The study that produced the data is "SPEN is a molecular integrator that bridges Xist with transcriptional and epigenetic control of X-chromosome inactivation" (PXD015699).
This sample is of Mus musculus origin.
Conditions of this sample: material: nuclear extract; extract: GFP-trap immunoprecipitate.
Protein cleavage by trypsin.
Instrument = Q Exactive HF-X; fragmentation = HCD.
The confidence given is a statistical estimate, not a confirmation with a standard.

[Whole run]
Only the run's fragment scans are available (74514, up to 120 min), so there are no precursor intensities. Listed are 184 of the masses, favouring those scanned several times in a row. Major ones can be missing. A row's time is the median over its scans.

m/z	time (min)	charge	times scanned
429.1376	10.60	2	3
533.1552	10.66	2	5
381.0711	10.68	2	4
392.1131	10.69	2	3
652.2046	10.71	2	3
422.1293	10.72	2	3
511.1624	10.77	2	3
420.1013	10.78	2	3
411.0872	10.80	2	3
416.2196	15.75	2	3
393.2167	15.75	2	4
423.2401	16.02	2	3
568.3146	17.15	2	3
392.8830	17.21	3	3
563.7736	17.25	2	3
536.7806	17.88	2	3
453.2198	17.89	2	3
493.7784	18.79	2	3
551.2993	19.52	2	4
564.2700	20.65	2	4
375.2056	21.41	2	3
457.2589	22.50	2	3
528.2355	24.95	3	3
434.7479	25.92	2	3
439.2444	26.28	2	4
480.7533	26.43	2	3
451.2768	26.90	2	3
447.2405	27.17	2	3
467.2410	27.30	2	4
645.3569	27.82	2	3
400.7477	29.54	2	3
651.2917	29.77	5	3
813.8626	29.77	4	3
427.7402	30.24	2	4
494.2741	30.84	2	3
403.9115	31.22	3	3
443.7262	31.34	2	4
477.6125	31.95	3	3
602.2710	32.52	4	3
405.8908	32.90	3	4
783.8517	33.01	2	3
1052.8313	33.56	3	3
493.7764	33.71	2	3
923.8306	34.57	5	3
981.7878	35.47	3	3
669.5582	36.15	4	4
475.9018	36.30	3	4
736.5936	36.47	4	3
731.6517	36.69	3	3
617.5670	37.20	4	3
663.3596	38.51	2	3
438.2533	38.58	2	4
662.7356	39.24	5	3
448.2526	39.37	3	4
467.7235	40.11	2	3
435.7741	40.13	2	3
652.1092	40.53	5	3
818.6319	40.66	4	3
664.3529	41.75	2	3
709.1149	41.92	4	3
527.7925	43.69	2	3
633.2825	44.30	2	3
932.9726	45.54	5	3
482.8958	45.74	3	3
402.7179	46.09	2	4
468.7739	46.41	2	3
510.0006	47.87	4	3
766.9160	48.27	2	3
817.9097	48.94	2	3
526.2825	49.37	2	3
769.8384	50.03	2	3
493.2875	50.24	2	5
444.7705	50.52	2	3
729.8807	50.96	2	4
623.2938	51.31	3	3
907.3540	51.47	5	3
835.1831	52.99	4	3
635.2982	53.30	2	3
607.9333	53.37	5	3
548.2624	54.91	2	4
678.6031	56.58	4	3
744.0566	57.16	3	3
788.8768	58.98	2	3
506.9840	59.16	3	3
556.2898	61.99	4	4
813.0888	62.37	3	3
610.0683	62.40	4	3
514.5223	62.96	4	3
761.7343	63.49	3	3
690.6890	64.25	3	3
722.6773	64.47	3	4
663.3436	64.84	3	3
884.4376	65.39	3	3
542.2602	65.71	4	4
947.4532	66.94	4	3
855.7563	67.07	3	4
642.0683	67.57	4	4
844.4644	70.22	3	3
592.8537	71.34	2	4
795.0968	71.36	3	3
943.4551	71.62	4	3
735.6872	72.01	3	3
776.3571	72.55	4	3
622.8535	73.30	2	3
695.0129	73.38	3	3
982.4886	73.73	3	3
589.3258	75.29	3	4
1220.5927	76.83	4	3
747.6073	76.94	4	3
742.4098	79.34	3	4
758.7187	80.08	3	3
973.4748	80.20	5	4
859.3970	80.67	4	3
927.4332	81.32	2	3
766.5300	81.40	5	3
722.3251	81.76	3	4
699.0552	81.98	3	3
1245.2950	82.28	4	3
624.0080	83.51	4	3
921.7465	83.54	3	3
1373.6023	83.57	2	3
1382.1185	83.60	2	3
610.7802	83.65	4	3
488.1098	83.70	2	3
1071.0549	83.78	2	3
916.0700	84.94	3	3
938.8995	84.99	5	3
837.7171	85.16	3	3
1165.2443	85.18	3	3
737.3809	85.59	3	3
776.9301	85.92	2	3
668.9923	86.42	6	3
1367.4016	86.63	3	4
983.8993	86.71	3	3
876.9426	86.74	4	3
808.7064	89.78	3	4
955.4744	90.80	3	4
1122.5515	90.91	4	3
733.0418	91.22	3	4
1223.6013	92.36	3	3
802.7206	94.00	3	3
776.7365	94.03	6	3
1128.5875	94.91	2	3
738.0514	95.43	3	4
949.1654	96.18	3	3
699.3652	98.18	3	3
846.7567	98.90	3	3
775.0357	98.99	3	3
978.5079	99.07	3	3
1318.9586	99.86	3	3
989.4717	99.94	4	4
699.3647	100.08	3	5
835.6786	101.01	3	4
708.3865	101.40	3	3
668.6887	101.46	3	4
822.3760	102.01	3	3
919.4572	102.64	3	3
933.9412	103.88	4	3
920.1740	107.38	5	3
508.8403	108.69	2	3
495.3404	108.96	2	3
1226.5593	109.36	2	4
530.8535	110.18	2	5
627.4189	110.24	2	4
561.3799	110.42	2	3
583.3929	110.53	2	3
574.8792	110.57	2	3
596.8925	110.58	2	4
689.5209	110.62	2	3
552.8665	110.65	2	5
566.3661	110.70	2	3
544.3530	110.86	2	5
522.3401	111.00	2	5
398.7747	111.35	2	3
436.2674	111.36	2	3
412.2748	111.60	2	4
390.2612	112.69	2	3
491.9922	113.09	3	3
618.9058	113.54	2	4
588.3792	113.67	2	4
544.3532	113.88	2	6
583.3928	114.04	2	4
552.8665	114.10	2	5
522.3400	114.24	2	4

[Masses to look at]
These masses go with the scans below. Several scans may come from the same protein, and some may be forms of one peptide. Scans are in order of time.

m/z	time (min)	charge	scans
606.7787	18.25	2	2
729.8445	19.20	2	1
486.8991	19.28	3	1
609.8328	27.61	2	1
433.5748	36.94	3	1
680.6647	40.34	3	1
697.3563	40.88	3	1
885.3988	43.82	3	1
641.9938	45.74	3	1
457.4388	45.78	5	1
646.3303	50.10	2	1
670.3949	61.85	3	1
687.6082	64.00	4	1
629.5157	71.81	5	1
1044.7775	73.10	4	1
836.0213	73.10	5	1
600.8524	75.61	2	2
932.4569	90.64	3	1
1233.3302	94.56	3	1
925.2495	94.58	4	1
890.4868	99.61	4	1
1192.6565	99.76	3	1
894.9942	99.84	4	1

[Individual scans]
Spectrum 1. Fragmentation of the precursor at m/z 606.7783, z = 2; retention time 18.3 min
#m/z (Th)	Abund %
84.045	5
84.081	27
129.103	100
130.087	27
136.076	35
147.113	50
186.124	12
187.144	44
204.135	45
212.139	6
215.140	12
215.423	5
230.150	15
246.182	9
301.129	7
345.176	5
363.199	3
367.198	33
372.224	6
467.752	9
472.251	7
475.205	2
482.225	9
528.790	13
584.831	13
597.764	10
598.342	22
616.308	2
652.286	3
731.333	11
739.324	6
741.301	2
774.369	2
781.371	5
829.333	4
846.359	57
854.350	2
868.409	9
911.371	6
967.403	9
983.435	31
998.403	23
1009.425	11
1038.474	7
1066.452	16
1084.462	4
Identified fragments:
147.113  y1
204.135  y2
367.198  y3
482.225  y4
741.301  y7
472.251  b4
616.308  b6
731.333  b7
846.359  b8
1009.425  b9
1066.452  b10
129.103  y1-H2O
130.087  y1-NH3
186.124  y2-H2O
829.333  b8-NH3
84.045  Imm-E-H2O
84.081  Imm-K-NH3
136.076  Imm-Y
Ranking:
#1 RSVEGSDDYGK, probability 99%
Protein: Cyclin-dependent kinase 12 (Cdk12, Q14AX6)

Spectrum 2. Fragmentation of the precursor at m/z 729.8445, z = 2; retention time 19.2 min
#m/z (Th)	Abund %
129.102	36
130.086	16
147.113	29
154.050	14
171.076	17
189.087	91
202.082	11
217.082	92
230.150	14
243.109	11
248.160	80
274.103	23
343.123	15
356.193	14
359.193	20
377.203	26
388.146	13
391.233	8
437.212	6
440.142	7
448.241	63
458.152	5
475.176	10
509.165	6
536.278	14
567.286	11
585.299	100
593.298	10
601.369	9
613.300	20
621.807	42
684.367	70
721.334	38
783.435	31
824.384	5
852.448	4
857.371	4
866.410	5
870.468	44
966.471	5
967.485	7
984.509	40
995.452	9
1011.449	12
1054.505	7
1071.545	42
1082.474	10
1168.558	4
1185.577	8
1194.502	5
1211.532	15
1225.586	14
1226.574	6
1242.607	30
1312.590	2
Identified fragments:
147.113  y1
248.160  y2
377.203  y3
448.241  y4
585.299  y5
684.367  y6
783.435  y7
870.468  y8
984.509  y9
1071.545  y10
536.278  y10++
1185.577  y11
593.298  y11++
1242.607  y12
621.807  y12++
217.082  b2
274.103  b3
388.146  b4
475.176  b5
1011.449  b10
1211.532  b12
129.102  y1-H2O
130.086  y1-NH3
230.150  y2-H2O
359.193  y3-H2O
567.286  y5-H2O
967.485  y9-NH3
1168.558  y11-NH3
1225.586  y12-NH3
613.300  y12-NH3++
458.152  b5-NH3
857.371  b9-NH3
1194.502  b12-NH3
189.087  a2
721.334  prec-NH3++
202.082  internal NS
437.212  internal VHAE
Ranking:
#1 SEGNSNSVVHAETK, probability 99%
Protein: Cyclin-dependent kinase 12 (Cdk12, Q14AX6)

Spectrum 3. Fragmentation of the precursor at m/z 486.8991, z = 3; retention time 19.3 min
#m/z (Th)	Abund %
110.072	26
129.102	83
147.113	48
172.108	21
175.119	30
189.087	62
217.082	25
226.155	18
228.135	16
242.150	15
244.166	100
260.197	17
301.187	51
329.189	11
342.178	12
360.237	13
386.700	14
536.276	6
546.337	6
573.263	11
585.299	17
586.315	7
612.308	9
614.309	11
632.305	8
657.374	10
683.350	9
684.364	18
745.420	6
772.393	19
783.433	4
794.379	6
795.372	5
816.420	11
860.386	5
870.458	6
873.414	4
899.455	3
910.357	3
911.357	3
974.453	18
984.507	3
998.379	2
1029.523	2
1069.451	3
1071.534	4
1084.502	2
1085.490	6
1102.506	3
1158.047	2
Same neutral mass as scan 2, at another charge and at about the same time. The peaks in common include that scan's y1, y5, y6, y7, y8, y9, y10 and y10++.
Identified fragments:
147.113  y1
585.299  y5
684.364  y6
783.433  y7
870.458  y8
984.507  y9
1071.534  y10
536.276  y10++
217.082  b2
129.102  y1-H2O
189.087  a2
110.072  Imm-H
Ranking:
#1 SEGNSNSVVHAETK, probability 99%
Protein: Cyclin-dependent kinase 12 (Cdk12, Q14AX6)

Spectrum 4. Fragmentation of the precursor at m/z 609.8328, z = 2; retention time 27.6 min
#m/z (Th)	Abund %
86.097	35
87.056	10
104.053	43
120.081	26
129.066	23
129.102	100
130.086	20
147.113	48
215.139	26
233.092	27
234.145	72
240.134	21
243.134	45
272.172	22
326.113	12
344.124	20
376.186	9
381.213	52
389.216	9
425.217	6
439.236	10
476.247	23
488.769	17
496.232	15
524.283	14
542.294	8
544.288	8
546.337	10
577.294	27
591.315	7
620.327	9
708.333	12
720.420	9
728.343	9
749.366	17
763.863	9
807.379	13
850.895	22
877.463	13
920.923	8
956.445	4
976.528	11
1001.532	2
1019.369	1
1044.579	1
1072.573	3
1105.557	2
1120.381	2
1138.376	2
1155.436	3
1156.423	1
Identified fragments:
147.113  y1
234.145  y2
620.327  y6
749.366  y7
877.463  y8
439.236  y8++
976.528  y9
488.769  y9++
243.134  b2
129.102  y1-H2O
130.086  y1-NH3
544.288  y10-H2O++
215.139  a2
86.097  Imm-L/I
Ranking:
#1 LEVKESGLESK, probability 99%
Protein: Cyclin-dependent kinase 12 (Cdk12, Q14AX6)

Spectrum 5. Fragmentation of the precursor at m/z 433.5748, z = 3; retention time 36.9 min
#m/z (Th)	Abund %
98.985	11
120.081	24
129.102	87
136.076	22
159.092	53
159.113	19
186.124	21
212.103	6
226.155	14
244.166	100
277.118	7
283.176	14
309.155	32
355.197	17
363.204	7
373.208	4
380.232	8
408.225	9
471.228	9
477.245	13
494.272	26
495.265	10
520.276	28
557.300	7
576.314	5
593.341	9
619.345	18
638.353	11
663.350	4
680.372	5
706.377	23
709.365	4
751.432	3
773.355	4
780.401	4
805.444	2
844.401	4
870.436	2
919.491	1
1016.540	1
Identified fragments:
244.166  y2
373.208  y3
520.276  y4
619.345  y5
706.377  y6
805.444  y7
919.491  y8
1016.540  y9
557.300  y10++
186.124  b2
283.176  b3
380.232  b4
494.272  b5
593.341  b6
680.372  b7
129.102  y1-H2O
226.155  y2-H2O
355.197  y3-H2O
363.204  b4-NH3
477.245  b5-NH3
576.314  b6-NH3
663.350  b7-NH3
212.103  internal PN
277.118  internal FE
309.155  internal PPN
408.225  internal PPNV
120.081  Imm-F
Ranking:
#1 GKPPNVSVFEPK, probability 99%
Protein: Sal-like protein 3 (Sall3, Q62255)

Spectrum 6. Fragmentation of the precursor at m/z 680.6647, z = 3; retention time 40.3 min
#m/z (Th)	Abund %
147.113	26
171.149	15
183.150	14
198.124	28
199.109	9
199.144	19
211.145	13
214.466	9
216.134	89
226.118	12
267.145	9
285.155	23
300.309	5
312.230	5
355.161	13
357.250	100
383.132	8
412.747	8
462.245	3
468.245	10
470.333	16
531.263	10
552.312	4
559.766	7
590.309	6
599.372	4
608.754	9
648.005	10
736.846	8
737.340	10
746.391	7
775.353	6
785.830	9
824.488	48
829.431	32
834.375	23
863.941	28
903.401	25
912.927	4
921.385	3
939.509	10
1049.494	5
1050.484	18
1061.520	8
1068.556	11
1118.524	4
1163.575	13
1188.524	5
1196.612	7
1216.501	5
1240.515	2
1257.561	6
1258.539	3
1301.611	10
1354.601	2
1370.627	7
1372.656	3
Identified fragments:
147.113  y1
357.250  y3
470.333  y4
599.372  y5
824.488  y7
412.747  y7++
939.509  y8
1068.556  y9
1196.612  y10
829.431  y15++
912.927  y16++
216.134  b2
383.132  b3
1216.501  b11
608.754  b11++
785.830  b14++
863.941  y16-H3PO4++
198.124  b2-H2O
199.109  b2-NH3
285.155  b3-H3PO4
552.312  b6-H3PO4
746.391  b8-H3PO4
1118.524  b11-H3PO4
559.766  b11-H3PO4++
736.846  b14-H3PO4++
648.005  prec-H3PO4+++
183.150  internal IP-CO
211.145  internal IP
226.118  internal PQ
355.161  internal PQE
462.245  internal PGLGH
468.245  internal PQEI
Ranking:
#1 SKS[+79.9663]PGLGHQEDPQEIPLK, probability 99%
Protein: Sal-like protein 3 (Sall3, Q62255)

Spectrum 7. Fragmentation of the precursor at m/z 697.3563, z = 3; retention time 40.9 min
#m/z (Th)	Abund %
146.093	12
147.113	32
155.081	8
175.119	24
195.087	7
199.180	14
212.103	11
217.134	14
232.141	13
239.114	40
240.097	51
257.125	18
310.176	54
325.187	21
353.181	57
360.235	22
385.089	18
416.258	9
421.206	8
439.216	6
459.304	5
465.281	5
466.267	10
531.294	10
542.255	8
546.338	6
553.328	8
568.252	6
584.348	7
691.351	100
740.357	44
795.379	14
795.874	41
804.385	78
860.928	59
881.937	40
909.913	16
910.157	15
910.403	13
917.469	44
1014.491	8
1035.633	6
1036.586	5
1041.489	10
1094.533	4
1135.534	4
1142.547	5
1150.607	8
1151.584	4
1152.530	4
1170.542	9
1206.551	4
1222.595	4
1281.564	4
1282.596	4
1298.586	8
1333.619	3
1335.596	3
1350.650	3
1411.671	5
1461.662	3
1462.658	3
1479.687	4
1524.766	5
Identified fragments:
147.113  y1
310.176  y2
439.216  y3
568.252  y4
1094.533  y8
1222.595  y9
1350.650  y10
1479.687  y11
740.357  y11++
804.385  y12++
860.928  y13++
917.469  y14++
257.125  b2
421.206  y3-H2O
1333.619  y10-NH3
1462.658  y11-NH3
795.379  y12-H2O++
795.874  y12-NH3++
239.114  b2-H2O
240.097  b2-NH3
353.181  b3-NH3
465.281  b4-H2O
466.267  b4-NH3
881.937  b14-H2O++
691.351  prec-H2O+++
Ranking:
#1 QQLLQEQQLREQEEYK, probability 99%
Protein: Mitogen-activated protein kinase kinase kinase kinase 4 (Map4k4, P97820)

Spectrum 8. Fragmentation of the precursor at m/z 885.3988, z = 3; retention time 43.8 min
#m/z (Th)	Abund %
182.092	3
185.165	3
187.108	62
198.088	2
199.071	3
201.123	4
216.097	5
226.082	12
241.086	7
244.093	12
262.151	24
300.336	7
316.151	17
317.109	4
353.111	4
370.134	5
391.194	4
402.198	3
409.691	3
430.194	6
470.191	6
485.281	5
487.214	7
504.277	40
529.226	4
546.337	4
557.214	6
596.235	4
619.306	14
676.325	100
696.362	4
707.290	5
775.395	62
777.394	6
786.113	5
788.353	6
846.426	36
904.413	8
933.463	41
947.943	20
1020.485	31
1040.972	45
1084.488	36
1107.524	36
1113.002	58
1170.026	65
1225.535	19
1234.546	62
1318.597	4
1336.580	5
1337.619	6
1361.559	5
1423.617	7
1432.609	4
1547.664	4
Identified fragments:
262.151  y2
391.194  y3
504.277  y4
619.306  y5
676.325  y6
775.395  y7
846.426  y8
933.463  y9
1020.485  y10
1107.524  y11
1336.580  y13
1423.617  y14
904.413  y17++
947.943  y18++
1040.972  y20++
1084.488  y21++
1113.002  y22++
1170.026  y23++
1234.546  y24++
187.108  b2
316.151  b3
430.194  b4
487.214  b5
1318.597  b13
1432.609  b14
1547.664  b15
1225.535  y24-H2O++
470.191  b5-NH3
557.214  b6-NH3
402.198  a4
201.123  internal LS
216.097  internal EN-CO
226.082  internal EN-H2O
244.093  internal EN
317.109  internal SND
Ranking:
#1 SVENGSGESDRLSNDSSSAVGDLESR, probability 99%
Protein: Sal-like protein 3 (Sall3, Q62255)

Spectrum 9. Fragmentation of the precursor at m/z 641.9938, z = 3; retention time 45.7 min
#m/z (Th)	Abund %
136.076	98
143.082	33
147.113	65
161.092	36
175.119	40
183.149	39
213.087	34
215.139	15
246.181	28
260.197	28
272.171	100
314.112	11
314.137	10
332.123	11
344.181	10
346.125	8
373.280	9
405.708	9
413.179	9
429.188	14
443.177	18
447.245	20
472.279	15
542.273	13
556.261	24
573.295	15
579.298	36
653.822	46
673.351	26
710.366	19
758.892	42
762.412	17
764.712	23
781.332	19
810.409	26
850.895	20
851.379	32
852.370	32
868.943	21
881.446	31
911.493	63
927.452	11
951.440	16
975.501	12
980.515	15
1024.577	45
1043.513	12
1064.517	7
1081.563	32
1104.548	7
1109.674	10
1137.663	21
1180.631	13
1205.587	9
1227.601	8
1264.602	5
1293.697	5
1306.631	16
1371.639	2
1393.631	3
Identified fragments:
147.113  y1
246.181  y2
472.279  y4
673.351  y6
810.409  y7
405.708  y7++
881.446  y8
980.515  y9
1081.563  y10
1180.631  y11
762.412  y14++
579.298  y16+++
161.092  a2
314.137  internal TPD
344.181  internal TEL
346.125  internal DTE
443.177  internal PDTE
556.261  internal PDTEL
Ranking:
#1 STPDTELVTVAHSNPEVK, probability 99%
Protein: Cyclin-dependent kinase 12 (Cdk12, Q14AX6)

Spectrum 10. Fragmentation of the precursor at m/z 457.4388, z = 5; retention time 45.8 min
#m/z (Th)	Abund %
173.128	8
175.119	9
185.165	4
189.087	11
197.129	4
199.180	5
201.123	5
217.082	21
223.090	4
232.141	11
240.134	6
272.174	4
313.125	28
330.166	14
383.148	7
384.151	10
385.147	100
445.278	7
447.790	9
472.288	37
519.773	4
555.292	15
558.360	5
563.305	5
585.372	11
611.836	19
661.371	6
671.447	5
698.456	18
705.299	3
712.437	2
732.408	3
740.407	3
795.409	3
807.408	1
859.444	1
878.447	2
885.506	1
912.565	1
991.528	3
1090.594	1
Identified fragments:
175.119  y1
232.141  y2
795.409  y7
519.773  y9++
555.292  y10++
611.836  y11++
661.371  y12++
740.407  y14++
705.299  b6
Ranking:
#1 FKDPNCVGTVLASRPHTLDGR, probability 90%
Protein: DAZ-associated protein 1 (Dazap1, Q9JII5)

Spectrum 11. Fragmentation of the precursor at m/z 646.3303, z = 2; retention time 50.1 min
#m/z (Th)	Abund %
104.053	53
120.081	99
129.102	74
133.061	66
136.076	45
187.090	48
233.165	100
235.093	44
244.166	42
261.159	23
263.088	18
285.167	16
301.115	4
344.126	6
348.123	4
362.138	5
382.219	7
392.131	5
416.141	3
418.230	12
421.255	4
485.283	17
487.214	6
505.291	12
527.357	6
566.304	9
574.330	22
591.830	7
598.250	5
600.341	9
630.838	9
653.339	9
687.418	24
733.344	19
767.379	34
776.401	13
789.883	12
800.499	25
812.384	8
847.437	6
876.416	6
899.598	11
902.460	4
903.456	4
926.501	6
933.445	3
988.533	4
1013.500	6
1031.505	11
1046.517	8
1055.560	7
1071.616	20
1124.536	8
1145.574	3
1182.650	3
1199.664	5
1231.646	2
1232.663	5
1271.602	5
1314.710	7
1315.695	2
Identified fragments:
133.061  y1
902.460  y8
1031.505  y9
261.159  b2
876.416  b7
1046.517  b9
1013.500  y9-H2O
233.165  a2
487.214  internal EDNK
120.081  Imm-F
903.456  y8 M+1
Ranking:
#1 FIEDNKEIGIN, probability 98%
Protein: Sal-like protein 3 (Sall3, Q62255)
Another precursor seems to contribute: RGAPPSSNIEDFHGLLPK/3 at m/z 645.67, with y2 244.166, b3 285.167, b4 382.219, y5 527.357, b6 566.304, b7 653.339, b8 767.379, y9 1055.560, b11 1124.536, b12 1271.602

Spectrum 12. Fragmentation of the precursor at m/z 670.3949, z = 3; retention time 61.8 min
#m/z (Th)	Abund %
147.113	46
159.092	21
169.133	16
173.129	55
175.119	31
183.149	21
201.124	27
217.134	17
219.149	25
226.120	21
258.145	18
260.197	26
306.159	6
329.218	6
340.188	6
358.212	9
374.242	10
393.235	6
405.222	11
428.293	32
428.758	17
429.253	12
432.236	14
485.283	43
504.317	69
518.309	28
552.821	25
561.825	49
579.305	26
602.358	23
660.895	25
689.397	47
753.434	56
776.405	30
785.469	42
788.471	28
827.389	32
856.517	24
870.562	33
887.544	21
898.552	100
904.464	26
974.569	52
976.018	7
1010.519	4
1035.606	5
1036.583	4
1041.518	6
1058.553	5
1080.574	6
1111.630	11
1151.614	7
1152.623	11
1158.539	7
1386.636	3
Identified fragments:
147.113  y1
260.197  y2
504.317  y4
689.397  y6
788.471  y7
887.544  y8
974.569  y9
1111.630  y10
405.222  b3
785.469  b7
393.235  b7++
898.552  b8
1035.606  b9
518.309  b9++
561.825  b10++
660.895  b12++
753.434  b14++
552.821  b10-H2O++
602.358  b11-H2O++
870.562  a8
226.120  internal QP
358.212  internal PFL
Ranking:
#1 FTRVPLALHSVVGQPFLK, probability 99%
Protein: Cyclin-dependent kinase 12 (Cdk12, Q14AX6)

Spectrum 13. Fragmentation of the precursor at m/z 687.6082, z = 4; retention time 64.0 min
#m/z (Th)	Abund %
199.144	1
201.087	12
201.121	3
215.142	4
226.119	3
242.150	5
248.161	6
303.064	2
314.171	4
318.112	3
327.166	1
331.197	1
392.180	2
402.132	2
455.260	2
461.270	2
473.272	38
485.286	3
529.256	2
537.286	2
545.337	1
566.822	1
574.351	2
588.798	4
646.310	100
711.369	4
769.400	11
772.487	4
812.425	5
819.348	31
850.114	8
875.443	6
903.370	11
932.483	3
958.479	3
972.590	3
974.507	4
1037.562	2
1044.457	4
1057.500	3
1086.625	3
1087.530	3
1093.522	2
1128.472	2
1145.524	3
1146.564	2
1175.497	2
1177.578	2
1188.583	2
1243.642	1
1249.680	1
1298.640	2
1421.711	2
Identified fragments:
545.337  y4
972.590  y8
1086.625  y9
1249.680  y10
1421.711  y12
711.369  y12++
769.400  y20+++
201.087  b2
314.171  b3
1093.522  b20-NH3++
Ranking:
#1 AELQPRPYGSNLGDYNSLVQRLEK, probability 90%
Protein: Pericentrin (Pcnt, P48725)

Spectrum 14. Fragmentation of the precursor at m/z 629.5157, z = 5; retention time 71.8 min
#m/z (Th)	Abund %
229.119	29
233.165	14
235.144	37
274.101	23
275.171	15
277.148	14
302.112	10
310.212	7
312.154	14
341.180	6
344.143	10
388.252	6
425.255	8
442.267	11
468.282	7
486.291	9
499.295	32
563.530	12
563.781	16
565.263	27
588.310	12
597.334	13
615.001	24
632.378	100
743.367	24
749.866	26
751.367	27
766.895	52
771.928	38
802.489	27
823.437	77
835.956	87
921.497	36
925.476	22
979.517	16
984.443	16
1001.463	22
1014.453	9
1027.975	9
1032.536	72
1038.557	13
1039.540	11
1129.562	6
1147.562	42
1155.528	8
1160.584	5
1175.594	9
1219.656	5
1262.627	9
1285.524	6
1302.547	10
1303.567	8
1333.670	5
Identified fragments:
425.255  y3
925.476  y7
1038.557  y8
588.310  y9++
1333.670  y11
766.895  y13++
823.437  y14++
921.497  y16++
743.367  b6
1001.463  b9
984.443  b9-NH3
1285.524  b11-NH3
310.212  internal PVL
312.154  internal DPV
Ranking:
#1 TNREELNGSWDPVLAQASHLEELEHLR, probability 90%
Protein: Pericentrin (Pcnt, P48725)

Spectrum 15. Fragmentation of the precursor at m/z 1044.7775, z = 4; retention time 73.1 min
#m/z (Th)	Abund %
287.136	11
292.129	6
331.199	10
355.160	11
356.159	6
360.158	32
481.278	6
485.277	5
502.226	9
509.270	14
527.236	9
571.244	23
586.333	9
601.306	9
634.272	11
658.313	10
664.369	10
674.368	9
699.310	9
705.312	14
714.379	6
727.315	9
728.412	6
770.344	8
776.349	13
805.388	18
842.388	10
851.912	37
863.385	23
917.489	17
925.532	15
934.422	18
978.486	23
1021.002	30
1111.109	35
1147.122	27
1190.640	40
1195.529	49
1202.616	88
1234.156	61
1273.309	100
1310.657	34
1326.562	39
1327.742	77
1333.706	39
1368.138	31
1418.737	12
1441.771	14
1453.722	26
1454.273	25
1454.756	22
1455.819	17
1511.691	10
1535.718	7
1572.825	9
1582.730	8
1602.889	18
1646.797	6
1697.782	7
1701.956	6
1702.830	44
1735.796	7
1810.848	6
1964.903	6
Identified fragments:
1327.742  y11
664.369  y11++
1455.819  y12
728.412  y12++
1602.889  y13
1701.956  y14
1111.109  y19++
360.158  b3
1511.691  b14
1582.730  b15
934.422  b18-NH3++
Ranking:
#1 VMEPDPYSDHVAAVAQSSAGSDLFVFKPSEPRPLYIQK, probability 60%
#2 something else, probability 40%
Protein: WD repeat-containing protein 75 (Wdr75, Q3U821), if the peptide is right

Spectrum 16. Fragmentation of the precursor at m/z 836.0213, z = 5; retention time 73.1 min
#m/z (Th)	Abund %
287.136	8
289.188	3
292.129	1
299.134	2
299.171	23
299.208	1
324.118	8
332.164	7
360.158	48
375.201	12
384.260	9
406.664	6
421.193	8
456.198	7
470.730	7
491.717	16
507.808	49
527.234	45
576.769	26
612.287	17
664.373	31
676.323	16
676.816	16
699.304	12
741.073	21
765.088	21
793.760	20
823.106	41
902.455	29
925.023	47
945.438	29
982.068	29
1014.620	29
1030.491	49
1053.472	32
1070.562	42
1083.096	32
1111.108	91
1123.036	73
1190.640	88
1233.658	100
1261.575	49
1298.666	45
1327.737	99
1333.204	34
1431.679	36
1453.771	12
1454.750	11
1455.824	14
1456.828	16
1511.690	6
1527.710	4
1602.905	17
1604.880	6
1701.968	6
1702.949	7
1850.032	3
Identified fragments:
1014.620  y8
507.808  y8++
1327.737  y11
664.373  y11++
1455.824  y12
1602.905  y13
1701.968  y14
925.023  y15++
1111.108  y19++
741.073  y19+++
793.760  y21+++
1233.658  y22++
1333.204  y24++
1453.771  y27++
360.158  b3
1511.690  b14
332.164  a3
287.136  internal AQS
299.171  internal VAQ
1456.828  y12 M+1
Ranking:
#1 VMEPDPYSDHVAAVAQSSAGSDLFVFKPSEPRPLYIQK, probability 90%
Protein: WD repeat-containing protein 75 (Wdr75, Q3U821)

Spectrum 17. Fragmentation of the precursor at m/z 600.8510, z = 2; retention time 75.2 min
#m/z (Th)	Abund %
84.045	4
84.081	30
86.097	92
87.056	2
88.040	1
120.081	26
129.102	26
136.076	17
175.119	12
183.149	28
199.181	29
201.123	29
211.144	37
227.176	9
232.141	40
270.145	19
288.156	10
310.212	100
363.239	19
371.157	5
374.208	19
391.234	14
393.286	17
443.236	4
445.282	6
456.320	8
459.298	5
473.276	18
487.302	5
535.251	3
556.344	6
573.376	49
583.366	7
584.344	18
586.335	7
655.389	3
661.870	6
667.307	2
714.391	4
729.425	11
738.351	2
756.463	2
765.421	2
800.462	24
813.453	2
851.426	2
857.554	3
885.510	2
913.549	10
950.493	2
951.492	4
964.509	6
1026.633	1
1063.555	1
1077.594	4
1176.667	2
Identified fragments:
175.119  y1
487.302  y4
729.425  y6
800.462  y7
913.549  y8
1026.633  y9
288.156  b3
270.145  b3-H2O
84.045  Imm-E-H2O
86.097  Imm-L/I
Ranking:
#1 SSLLAEIQALR, probability 99%
Protein: Pericentrin (Pcnt, P48725)

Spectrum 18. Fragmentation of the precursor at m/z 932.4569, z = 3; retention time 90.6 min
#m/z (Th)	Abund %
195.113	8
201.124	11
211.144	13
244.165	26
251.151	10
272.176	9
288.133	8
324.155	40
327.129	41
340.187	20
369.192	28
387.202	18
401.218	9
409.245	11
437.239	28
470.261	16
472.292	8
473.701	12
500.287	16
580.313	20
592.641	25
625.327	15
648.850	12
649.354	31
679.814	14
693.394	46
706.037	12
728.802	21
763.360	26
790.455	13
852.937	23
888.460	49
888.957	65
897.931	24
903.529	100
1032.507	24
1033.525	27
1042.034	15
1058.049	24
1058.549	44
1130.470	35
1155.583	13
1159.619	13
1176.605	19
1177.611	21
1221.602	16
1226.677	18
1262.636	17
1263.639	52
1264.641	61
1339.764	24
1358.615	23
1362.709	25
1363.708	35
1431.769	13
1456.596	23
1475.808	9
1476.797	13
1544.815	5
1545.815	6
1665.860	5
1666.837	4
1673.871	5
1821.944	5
Identified fragments:
244.165  y2
470.261  y4
473.701  y8++
1130.470  y10
1456.596  y14
728.802  y14++
251.151  b2
580.313  b5
693.394  b6
790.455  b7
903.529  b8
1226.677  b11
1339.764  b12
1032.507  y10-H3PO4
1358.615  y14-H3PO4
679.814  y14-H3PO4++
897.931  y18-H3PO4++
324.155  internal PPE
327.129  internal PGGD
340.187  internal PEL
437.239  internal LPPE
Ranking:
#1 HLLTDLPLPPELPGGDPSPPDS[+79.9663]PEPK, probability 70%
#2 HLLTDLPLPPELPGGDPS[+79.9663]PPDSPEPK, probability 10%
#3 something else, probability 20%
Too few site-determining ions to place the modification firmly.
Protein: Cyclin-dependent kinase 12 (Cdk12, Q14AX6)

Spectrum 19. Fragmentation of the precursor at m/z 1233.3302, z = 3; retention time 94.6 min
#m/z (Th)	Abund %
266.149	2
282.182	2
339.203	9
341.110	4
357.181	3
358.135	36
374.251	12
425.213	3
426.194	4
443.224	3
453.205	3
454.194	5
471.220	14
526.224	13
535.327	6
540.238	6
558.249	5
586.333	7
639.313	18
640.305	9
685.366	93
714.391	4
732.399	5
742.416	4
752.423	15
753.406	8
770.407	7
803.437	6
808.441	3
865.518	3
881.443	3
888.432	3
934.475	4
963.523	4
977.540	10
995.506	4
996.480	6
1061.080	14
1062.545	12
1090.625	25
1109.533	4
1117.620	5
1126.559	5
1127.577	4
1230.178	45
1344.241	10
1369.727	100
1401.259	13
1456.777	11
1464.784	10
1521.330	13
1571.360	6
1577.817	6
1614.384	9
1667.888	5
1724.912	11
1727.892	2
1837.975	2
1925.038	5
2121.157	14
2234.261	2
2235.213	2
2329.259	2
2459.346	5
Identified fragments:
374.251  y3
732.399  y7
803.437  y8
934.475  y9
1062.545  y11
1369.727  y14
685.366  y14++
1667.888  y18
1724.912  y19
1925.038  y21
2121.157  y23
1061.080  y23++
1117.620  y24++
2459.346  y26
1230.178  y26++
1464.784  y31++
1521.330  y32++
1614.384  y34++
358.135  b3
471.220  b4
558.249  b5
770.407  b7
1126.559  b11
1577.817  b15
2329.259  b24
714.391  y7-H2O
341.110  b3-NH3
453.205  b4-H2O
454.194  b4-NH3
540.238  b5-H2O
639.313  b6-H2O
881.443  b8-NH3
1109.533  b11-NH3
443.224  a4
282.182  internal AIP
339.203  internal IPQ
535.327  internal PQLPV
Ranking:
#1 NNEISVIQNGGIPQLPVSLGGGAIPPLGAMASGVDKAR, probability 99%
Protein: Sal-like protein 3 (Sall3, Q62255)

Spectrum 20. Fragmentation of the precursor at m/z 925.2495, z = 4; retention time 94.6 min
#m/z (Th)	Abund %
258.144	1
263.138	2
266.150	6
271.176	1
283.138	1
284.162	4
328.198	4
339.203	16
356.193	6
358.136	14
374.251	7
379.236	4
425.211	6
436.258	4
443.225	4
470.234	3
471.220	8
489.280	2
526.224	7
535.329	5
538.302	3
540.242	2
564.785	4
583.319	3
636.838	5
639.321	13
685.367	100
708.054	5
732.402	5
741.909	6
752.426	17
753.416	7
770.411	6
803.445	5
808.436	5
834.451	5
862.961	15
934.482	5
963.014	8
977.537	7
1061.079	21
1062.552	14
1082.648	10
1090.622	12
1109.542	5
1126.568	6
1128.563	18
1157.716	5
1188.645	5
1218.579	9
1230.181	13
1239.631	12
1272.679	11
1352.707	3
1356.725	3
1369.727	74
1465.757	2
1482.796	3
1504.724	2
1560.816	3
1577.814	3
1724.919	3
Same neutral mass as scan 19, at another charge and at about the same time. The peaks in common include that scan's y8, y9, y11, y14, y14++, y19, y23++ and y26++.
Identified fragments:
374.251  y3
489.280  y4
732.402  y7
803.445  y8
934.482  y9
1062.552  y11
1272.679  y13
636.838  y13++
1369.727  y14
685.367  y14++
1482.796  y15
741.909  y15++
834.451  y18++
1724.919  y19
862.961  y19++
963.014  y21++
1061.079  y23++
1230.181  y26++
358.136  b3
471.220  b4
770.411  b7
1126.568  b11
1239.631  b12
1577.814  b15
1352.707  y14-NH3
540.242  b5-H2O
639.321  b6-H2O
1109.542  b11-NH3
1560.816  b15-NH3
443.225  a4
258.144  internal SLG
266.150  internal PVS-H2O
284.162  internal PVS
339.203  internal IPQ
356.193  internal IQN
379.236  internal AIPP
436.258  internal PQLP
535.329  internal PQLPV
Ranking:
#1 NNEISVIQNGGIPQLPVSLGGGAIPPLGAMASGVDKAR, probability 90%
Protein: Sal-like protein 3 (Sall3, Q62255)

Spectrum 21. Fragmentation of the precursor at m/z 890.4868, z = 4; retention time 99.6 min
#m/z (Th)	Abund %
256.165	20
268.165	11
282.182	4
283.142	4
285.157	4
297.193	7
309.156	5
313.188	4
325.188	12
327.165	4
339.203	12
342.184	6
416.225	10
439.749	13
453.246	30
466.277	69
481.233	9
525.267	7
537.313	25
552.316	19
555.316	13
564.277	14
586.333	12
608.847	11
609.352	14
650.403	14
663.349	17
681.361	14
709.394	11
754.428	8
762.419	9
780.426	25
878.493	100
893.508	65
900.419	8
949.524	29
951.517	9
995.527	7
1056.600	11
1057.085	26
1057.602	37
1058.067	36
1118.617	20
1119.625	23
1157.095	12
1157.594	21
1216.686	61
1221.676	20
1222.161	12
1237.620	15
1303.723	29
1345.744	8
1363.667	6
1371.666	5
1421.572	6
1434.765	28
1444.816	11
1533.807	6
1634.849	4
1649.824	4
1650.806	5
Identified fragments:
466.277  y4
537.313  y5
650.403  y6
878.493  y8
439.749  y8++
949.524  y9
1119.625  y11
1216.686  y12
608.847  y12++
1303.723  y13
1434.765  y14
1533.807  y15
1634.849  y16
1058.067  y21++
256.165  b3
555.316  b6
709.394  b8
780.426  b9
893.508  b10
1118.617  b13
1345.744  b15
1444.816  b16
762.419  b9-H2O
268.165  internal PGL
282.182  internal PAL
283.142  internal GPQ
285.157  internal GVQ
309.156  internal PQT-H2O
325.188  internal QVP
327.165  internal PQT
339.203  internal GPAL
342.184  internal PML
453.246  internal PAGVQ
552.316  internal PAGVQV
609.352  y12++ M+1
Ranking:
#1 AIALGEGPALPAGVQVPTGPQTVMSPGLAPMLAPPPR, probability 99%
Protein: Sal-like protein 3 (Sall3, Q62255)

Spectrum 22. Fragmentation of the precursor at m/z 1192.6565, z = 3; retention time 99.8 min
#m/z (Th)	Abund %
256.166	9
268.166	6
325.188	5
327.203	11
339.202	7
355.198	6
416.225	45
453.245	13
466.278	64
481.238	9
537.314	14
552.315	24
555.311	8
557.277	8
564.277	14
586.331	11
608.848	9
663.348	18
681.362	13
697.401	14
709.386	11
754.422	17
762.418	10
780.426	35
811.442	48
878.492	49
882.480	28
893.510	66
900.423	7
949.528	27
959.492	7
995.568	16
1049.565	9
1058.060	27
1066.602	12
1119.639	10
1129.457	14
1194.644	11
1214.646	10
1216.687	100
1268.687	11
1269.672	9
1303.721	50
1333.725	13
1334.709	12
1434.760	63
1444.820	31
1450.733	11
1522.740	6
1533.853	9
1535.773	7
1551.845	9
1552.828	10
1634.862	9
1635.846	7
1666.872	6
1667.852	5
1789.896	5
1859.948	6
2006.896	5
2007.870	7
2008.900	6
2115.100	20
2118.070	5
Identified fragments:
466.278  y4
537.314  y5
878.492  y8
949.528  y9
1119.639  y11
1216.687  y12
608.848  y12++
1303.721  y13
1434.760  y14
2115.100  y21
1058.060  y21++
256.166  b3
555.311  b6
709.386  b8
780.426  b9
893.510  b10
762.418  b9-H2O
268.166  internal PGL
325.188  internal QVP
327.203  internal VQV
339.202  internal GPAL
355.198  internal LP[+15.9949]AG
481.238  internal PTGPQ
557.277  internal PQTVM
Ranking:
#1 AIALGEGPALP[+15.9949]AGVQVPTGPQTVMSPGLAPMLAPPPR as its M+1 isotope, probability 75%
#2 AIALGEGPALPAGVQVP[+15.9949]TGPQTVMSPGLAPMLAPPPR as its M+1 isotope, probability 5%
#3 AIALGEGPALPAGVQVPTGP[+15.9949]QTVMSPGLAPMLAPPPR as its M+1 isotope, probability 5%
Too few site-determining ions to place the modification firmly.
Protein: Sal-like protein 3 (Sall3, Q62255)

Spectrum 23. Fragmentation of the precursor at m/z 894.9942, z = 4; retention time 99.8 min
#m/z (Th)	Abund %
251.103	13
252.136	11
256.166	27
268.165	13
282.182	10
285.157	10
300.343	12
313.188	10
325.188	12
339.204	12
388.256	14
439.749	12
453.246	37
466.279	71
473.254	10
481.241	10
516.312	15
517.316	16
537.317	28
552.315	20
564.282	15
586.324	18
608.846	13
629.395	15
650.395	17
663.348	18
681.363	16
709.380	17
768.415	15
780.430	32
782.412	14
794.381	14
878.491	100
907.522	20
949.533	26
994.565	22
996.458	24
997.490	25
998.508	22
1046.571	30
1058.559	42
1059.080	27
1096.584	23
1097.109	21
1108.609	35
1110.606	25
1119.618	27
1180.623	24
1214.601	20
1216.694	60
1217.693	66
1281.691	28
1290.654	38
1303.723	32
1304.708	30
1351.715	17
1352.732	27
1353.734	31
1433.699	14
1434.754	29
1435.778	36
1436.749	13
Identified fragments:
466.279  y4
537.317  y5
650.395  y6
878.491  y8
439.749  y8++
949.533  y9
1119.618  y11
1216.694  y12
608.846  y12++
1303.723  y13
256.166  b3
709.380  b8
780.430  b9
1217.693  b14
268.165  internal PGL
282.182  internal PAL
285.157  internal GVQ
325.188  internal QVP
339.204  internal GPAL
453.246  internal PAGVQ
481.241  internal PTGPQ
552.315  internal PAGVQV
Ranking:
#1 AIALGEGPALPAGVQVPTGPQTVM[+15.9949]SPGLAPMLAPPPR as its M+2 isotope, probability 80%
#2 something else, probability 20%
Protein: Sal-like protein 3 (Sall3, Q62255), if the peptide is right

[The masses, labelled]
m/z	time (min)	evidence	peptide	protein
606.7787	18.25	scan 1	RSVEGSDDYGK	Cdk12
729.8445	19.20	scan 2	SEGNSNSVVHAETK	Cdk12
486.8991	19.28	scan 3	SEGNSNSVVHAETK	Cdk12
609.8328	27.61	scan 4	LEVKESGLESK	Cdk12
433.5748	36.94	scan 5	GKPPNVSVFEPK	Sall3
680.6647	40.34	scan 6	SKS[+79.9663]PGLGHQEDPQEIPLK	Sall3
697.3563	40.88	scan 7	QQLLQEQQLREQEEYK	Map4k4
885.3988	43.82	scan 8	SVENGSGESDRLSNDSSSAVGDLESR	Sall3
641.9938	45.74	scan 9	STPDTELVTVAHSNPEVK	Cdk12
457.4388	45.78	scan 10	FKDPNCVGTVLASRPHTLDGR	Dazap1
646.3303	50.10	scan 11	FIEDNKEIGIN	Sall3
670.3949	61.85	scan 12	FTRVPLALHSVVGQPFLK	Cdk12
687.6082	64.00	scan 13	AELQPRPYGSNLGDYNSLVQRLEK	Pcnt
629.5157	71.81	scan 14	TNREELNGSWDPVLAQASHLEELEHLR	Pcnt
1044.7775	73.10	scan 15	VMEPDPYSDHVAAVAQSSAGSDLFVFKPSEPRPLYIQK (uncertain)	Wdr75, if the peptide is right
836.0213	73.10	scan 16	VMEPDPYSDHVAAVAQSSAGSDLFVFKPSEPRPLYIQK	Wdr75
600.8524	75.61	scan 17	SSLLAEIQALR	Pcnt
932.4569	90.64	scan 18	HLLTDLPLPPELPGGDPSPPDS[+79.9663]PEPK (site uncertain)	Cdk12
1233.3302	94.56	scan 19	NNEISVIQNGGIPQLPVSLGGGAIPPLGAMASGVDKAR	Sall3
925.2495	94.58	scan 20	NNEISVIQNGGIPQLPVSLGGGAIPPLGAMASGVDKAR	Sall3
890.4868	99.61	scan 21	AIALGEGPALPAGVQVPTGPQTVMSPGLAPMLAPPPR	Sall3
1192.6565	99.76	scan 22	AIALGEGPALP[+15.9949]AGVQVPTGPQTVMSPGLAPMLAPPPR as its M+1 isotope (site uncertain)	Sall3
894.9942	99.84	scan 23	AIALGEGPALPAGVQVPTGPQTVM[+15.9949]SPGLAPMLAPPPR as its M+2 isotope (uncertain)	Sall3, if the peptide is right

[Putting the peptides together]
- Scans 1, 2, 3, 4, 9, 12 and 18: 6 peptides of Cyclin-dependent kinase 12 (Cdk12, Q14AX6). These scans cover residues 152-162, 432-442, 453-470, 660-685 and 1401-1432 of its 1484 residues.
- Scans 5, 6, 8, 11, 19, 20, 21 and 22: 6 peptides of Sal-like protein 3 (Sall3, Q62255). These scans cover residues 406-417, 877-902, 930-947, 1091-1127, 1247-1284 and 1310-1320 of its 1320 residues. Scan 23 may belong here too.
- Scans 13, 14 and 17: 3 peptides of Pericentrin (Pcnt, P48725). These scans cover residues 352-378, 2112-2135 and 2156-2166 of its 2898 residues.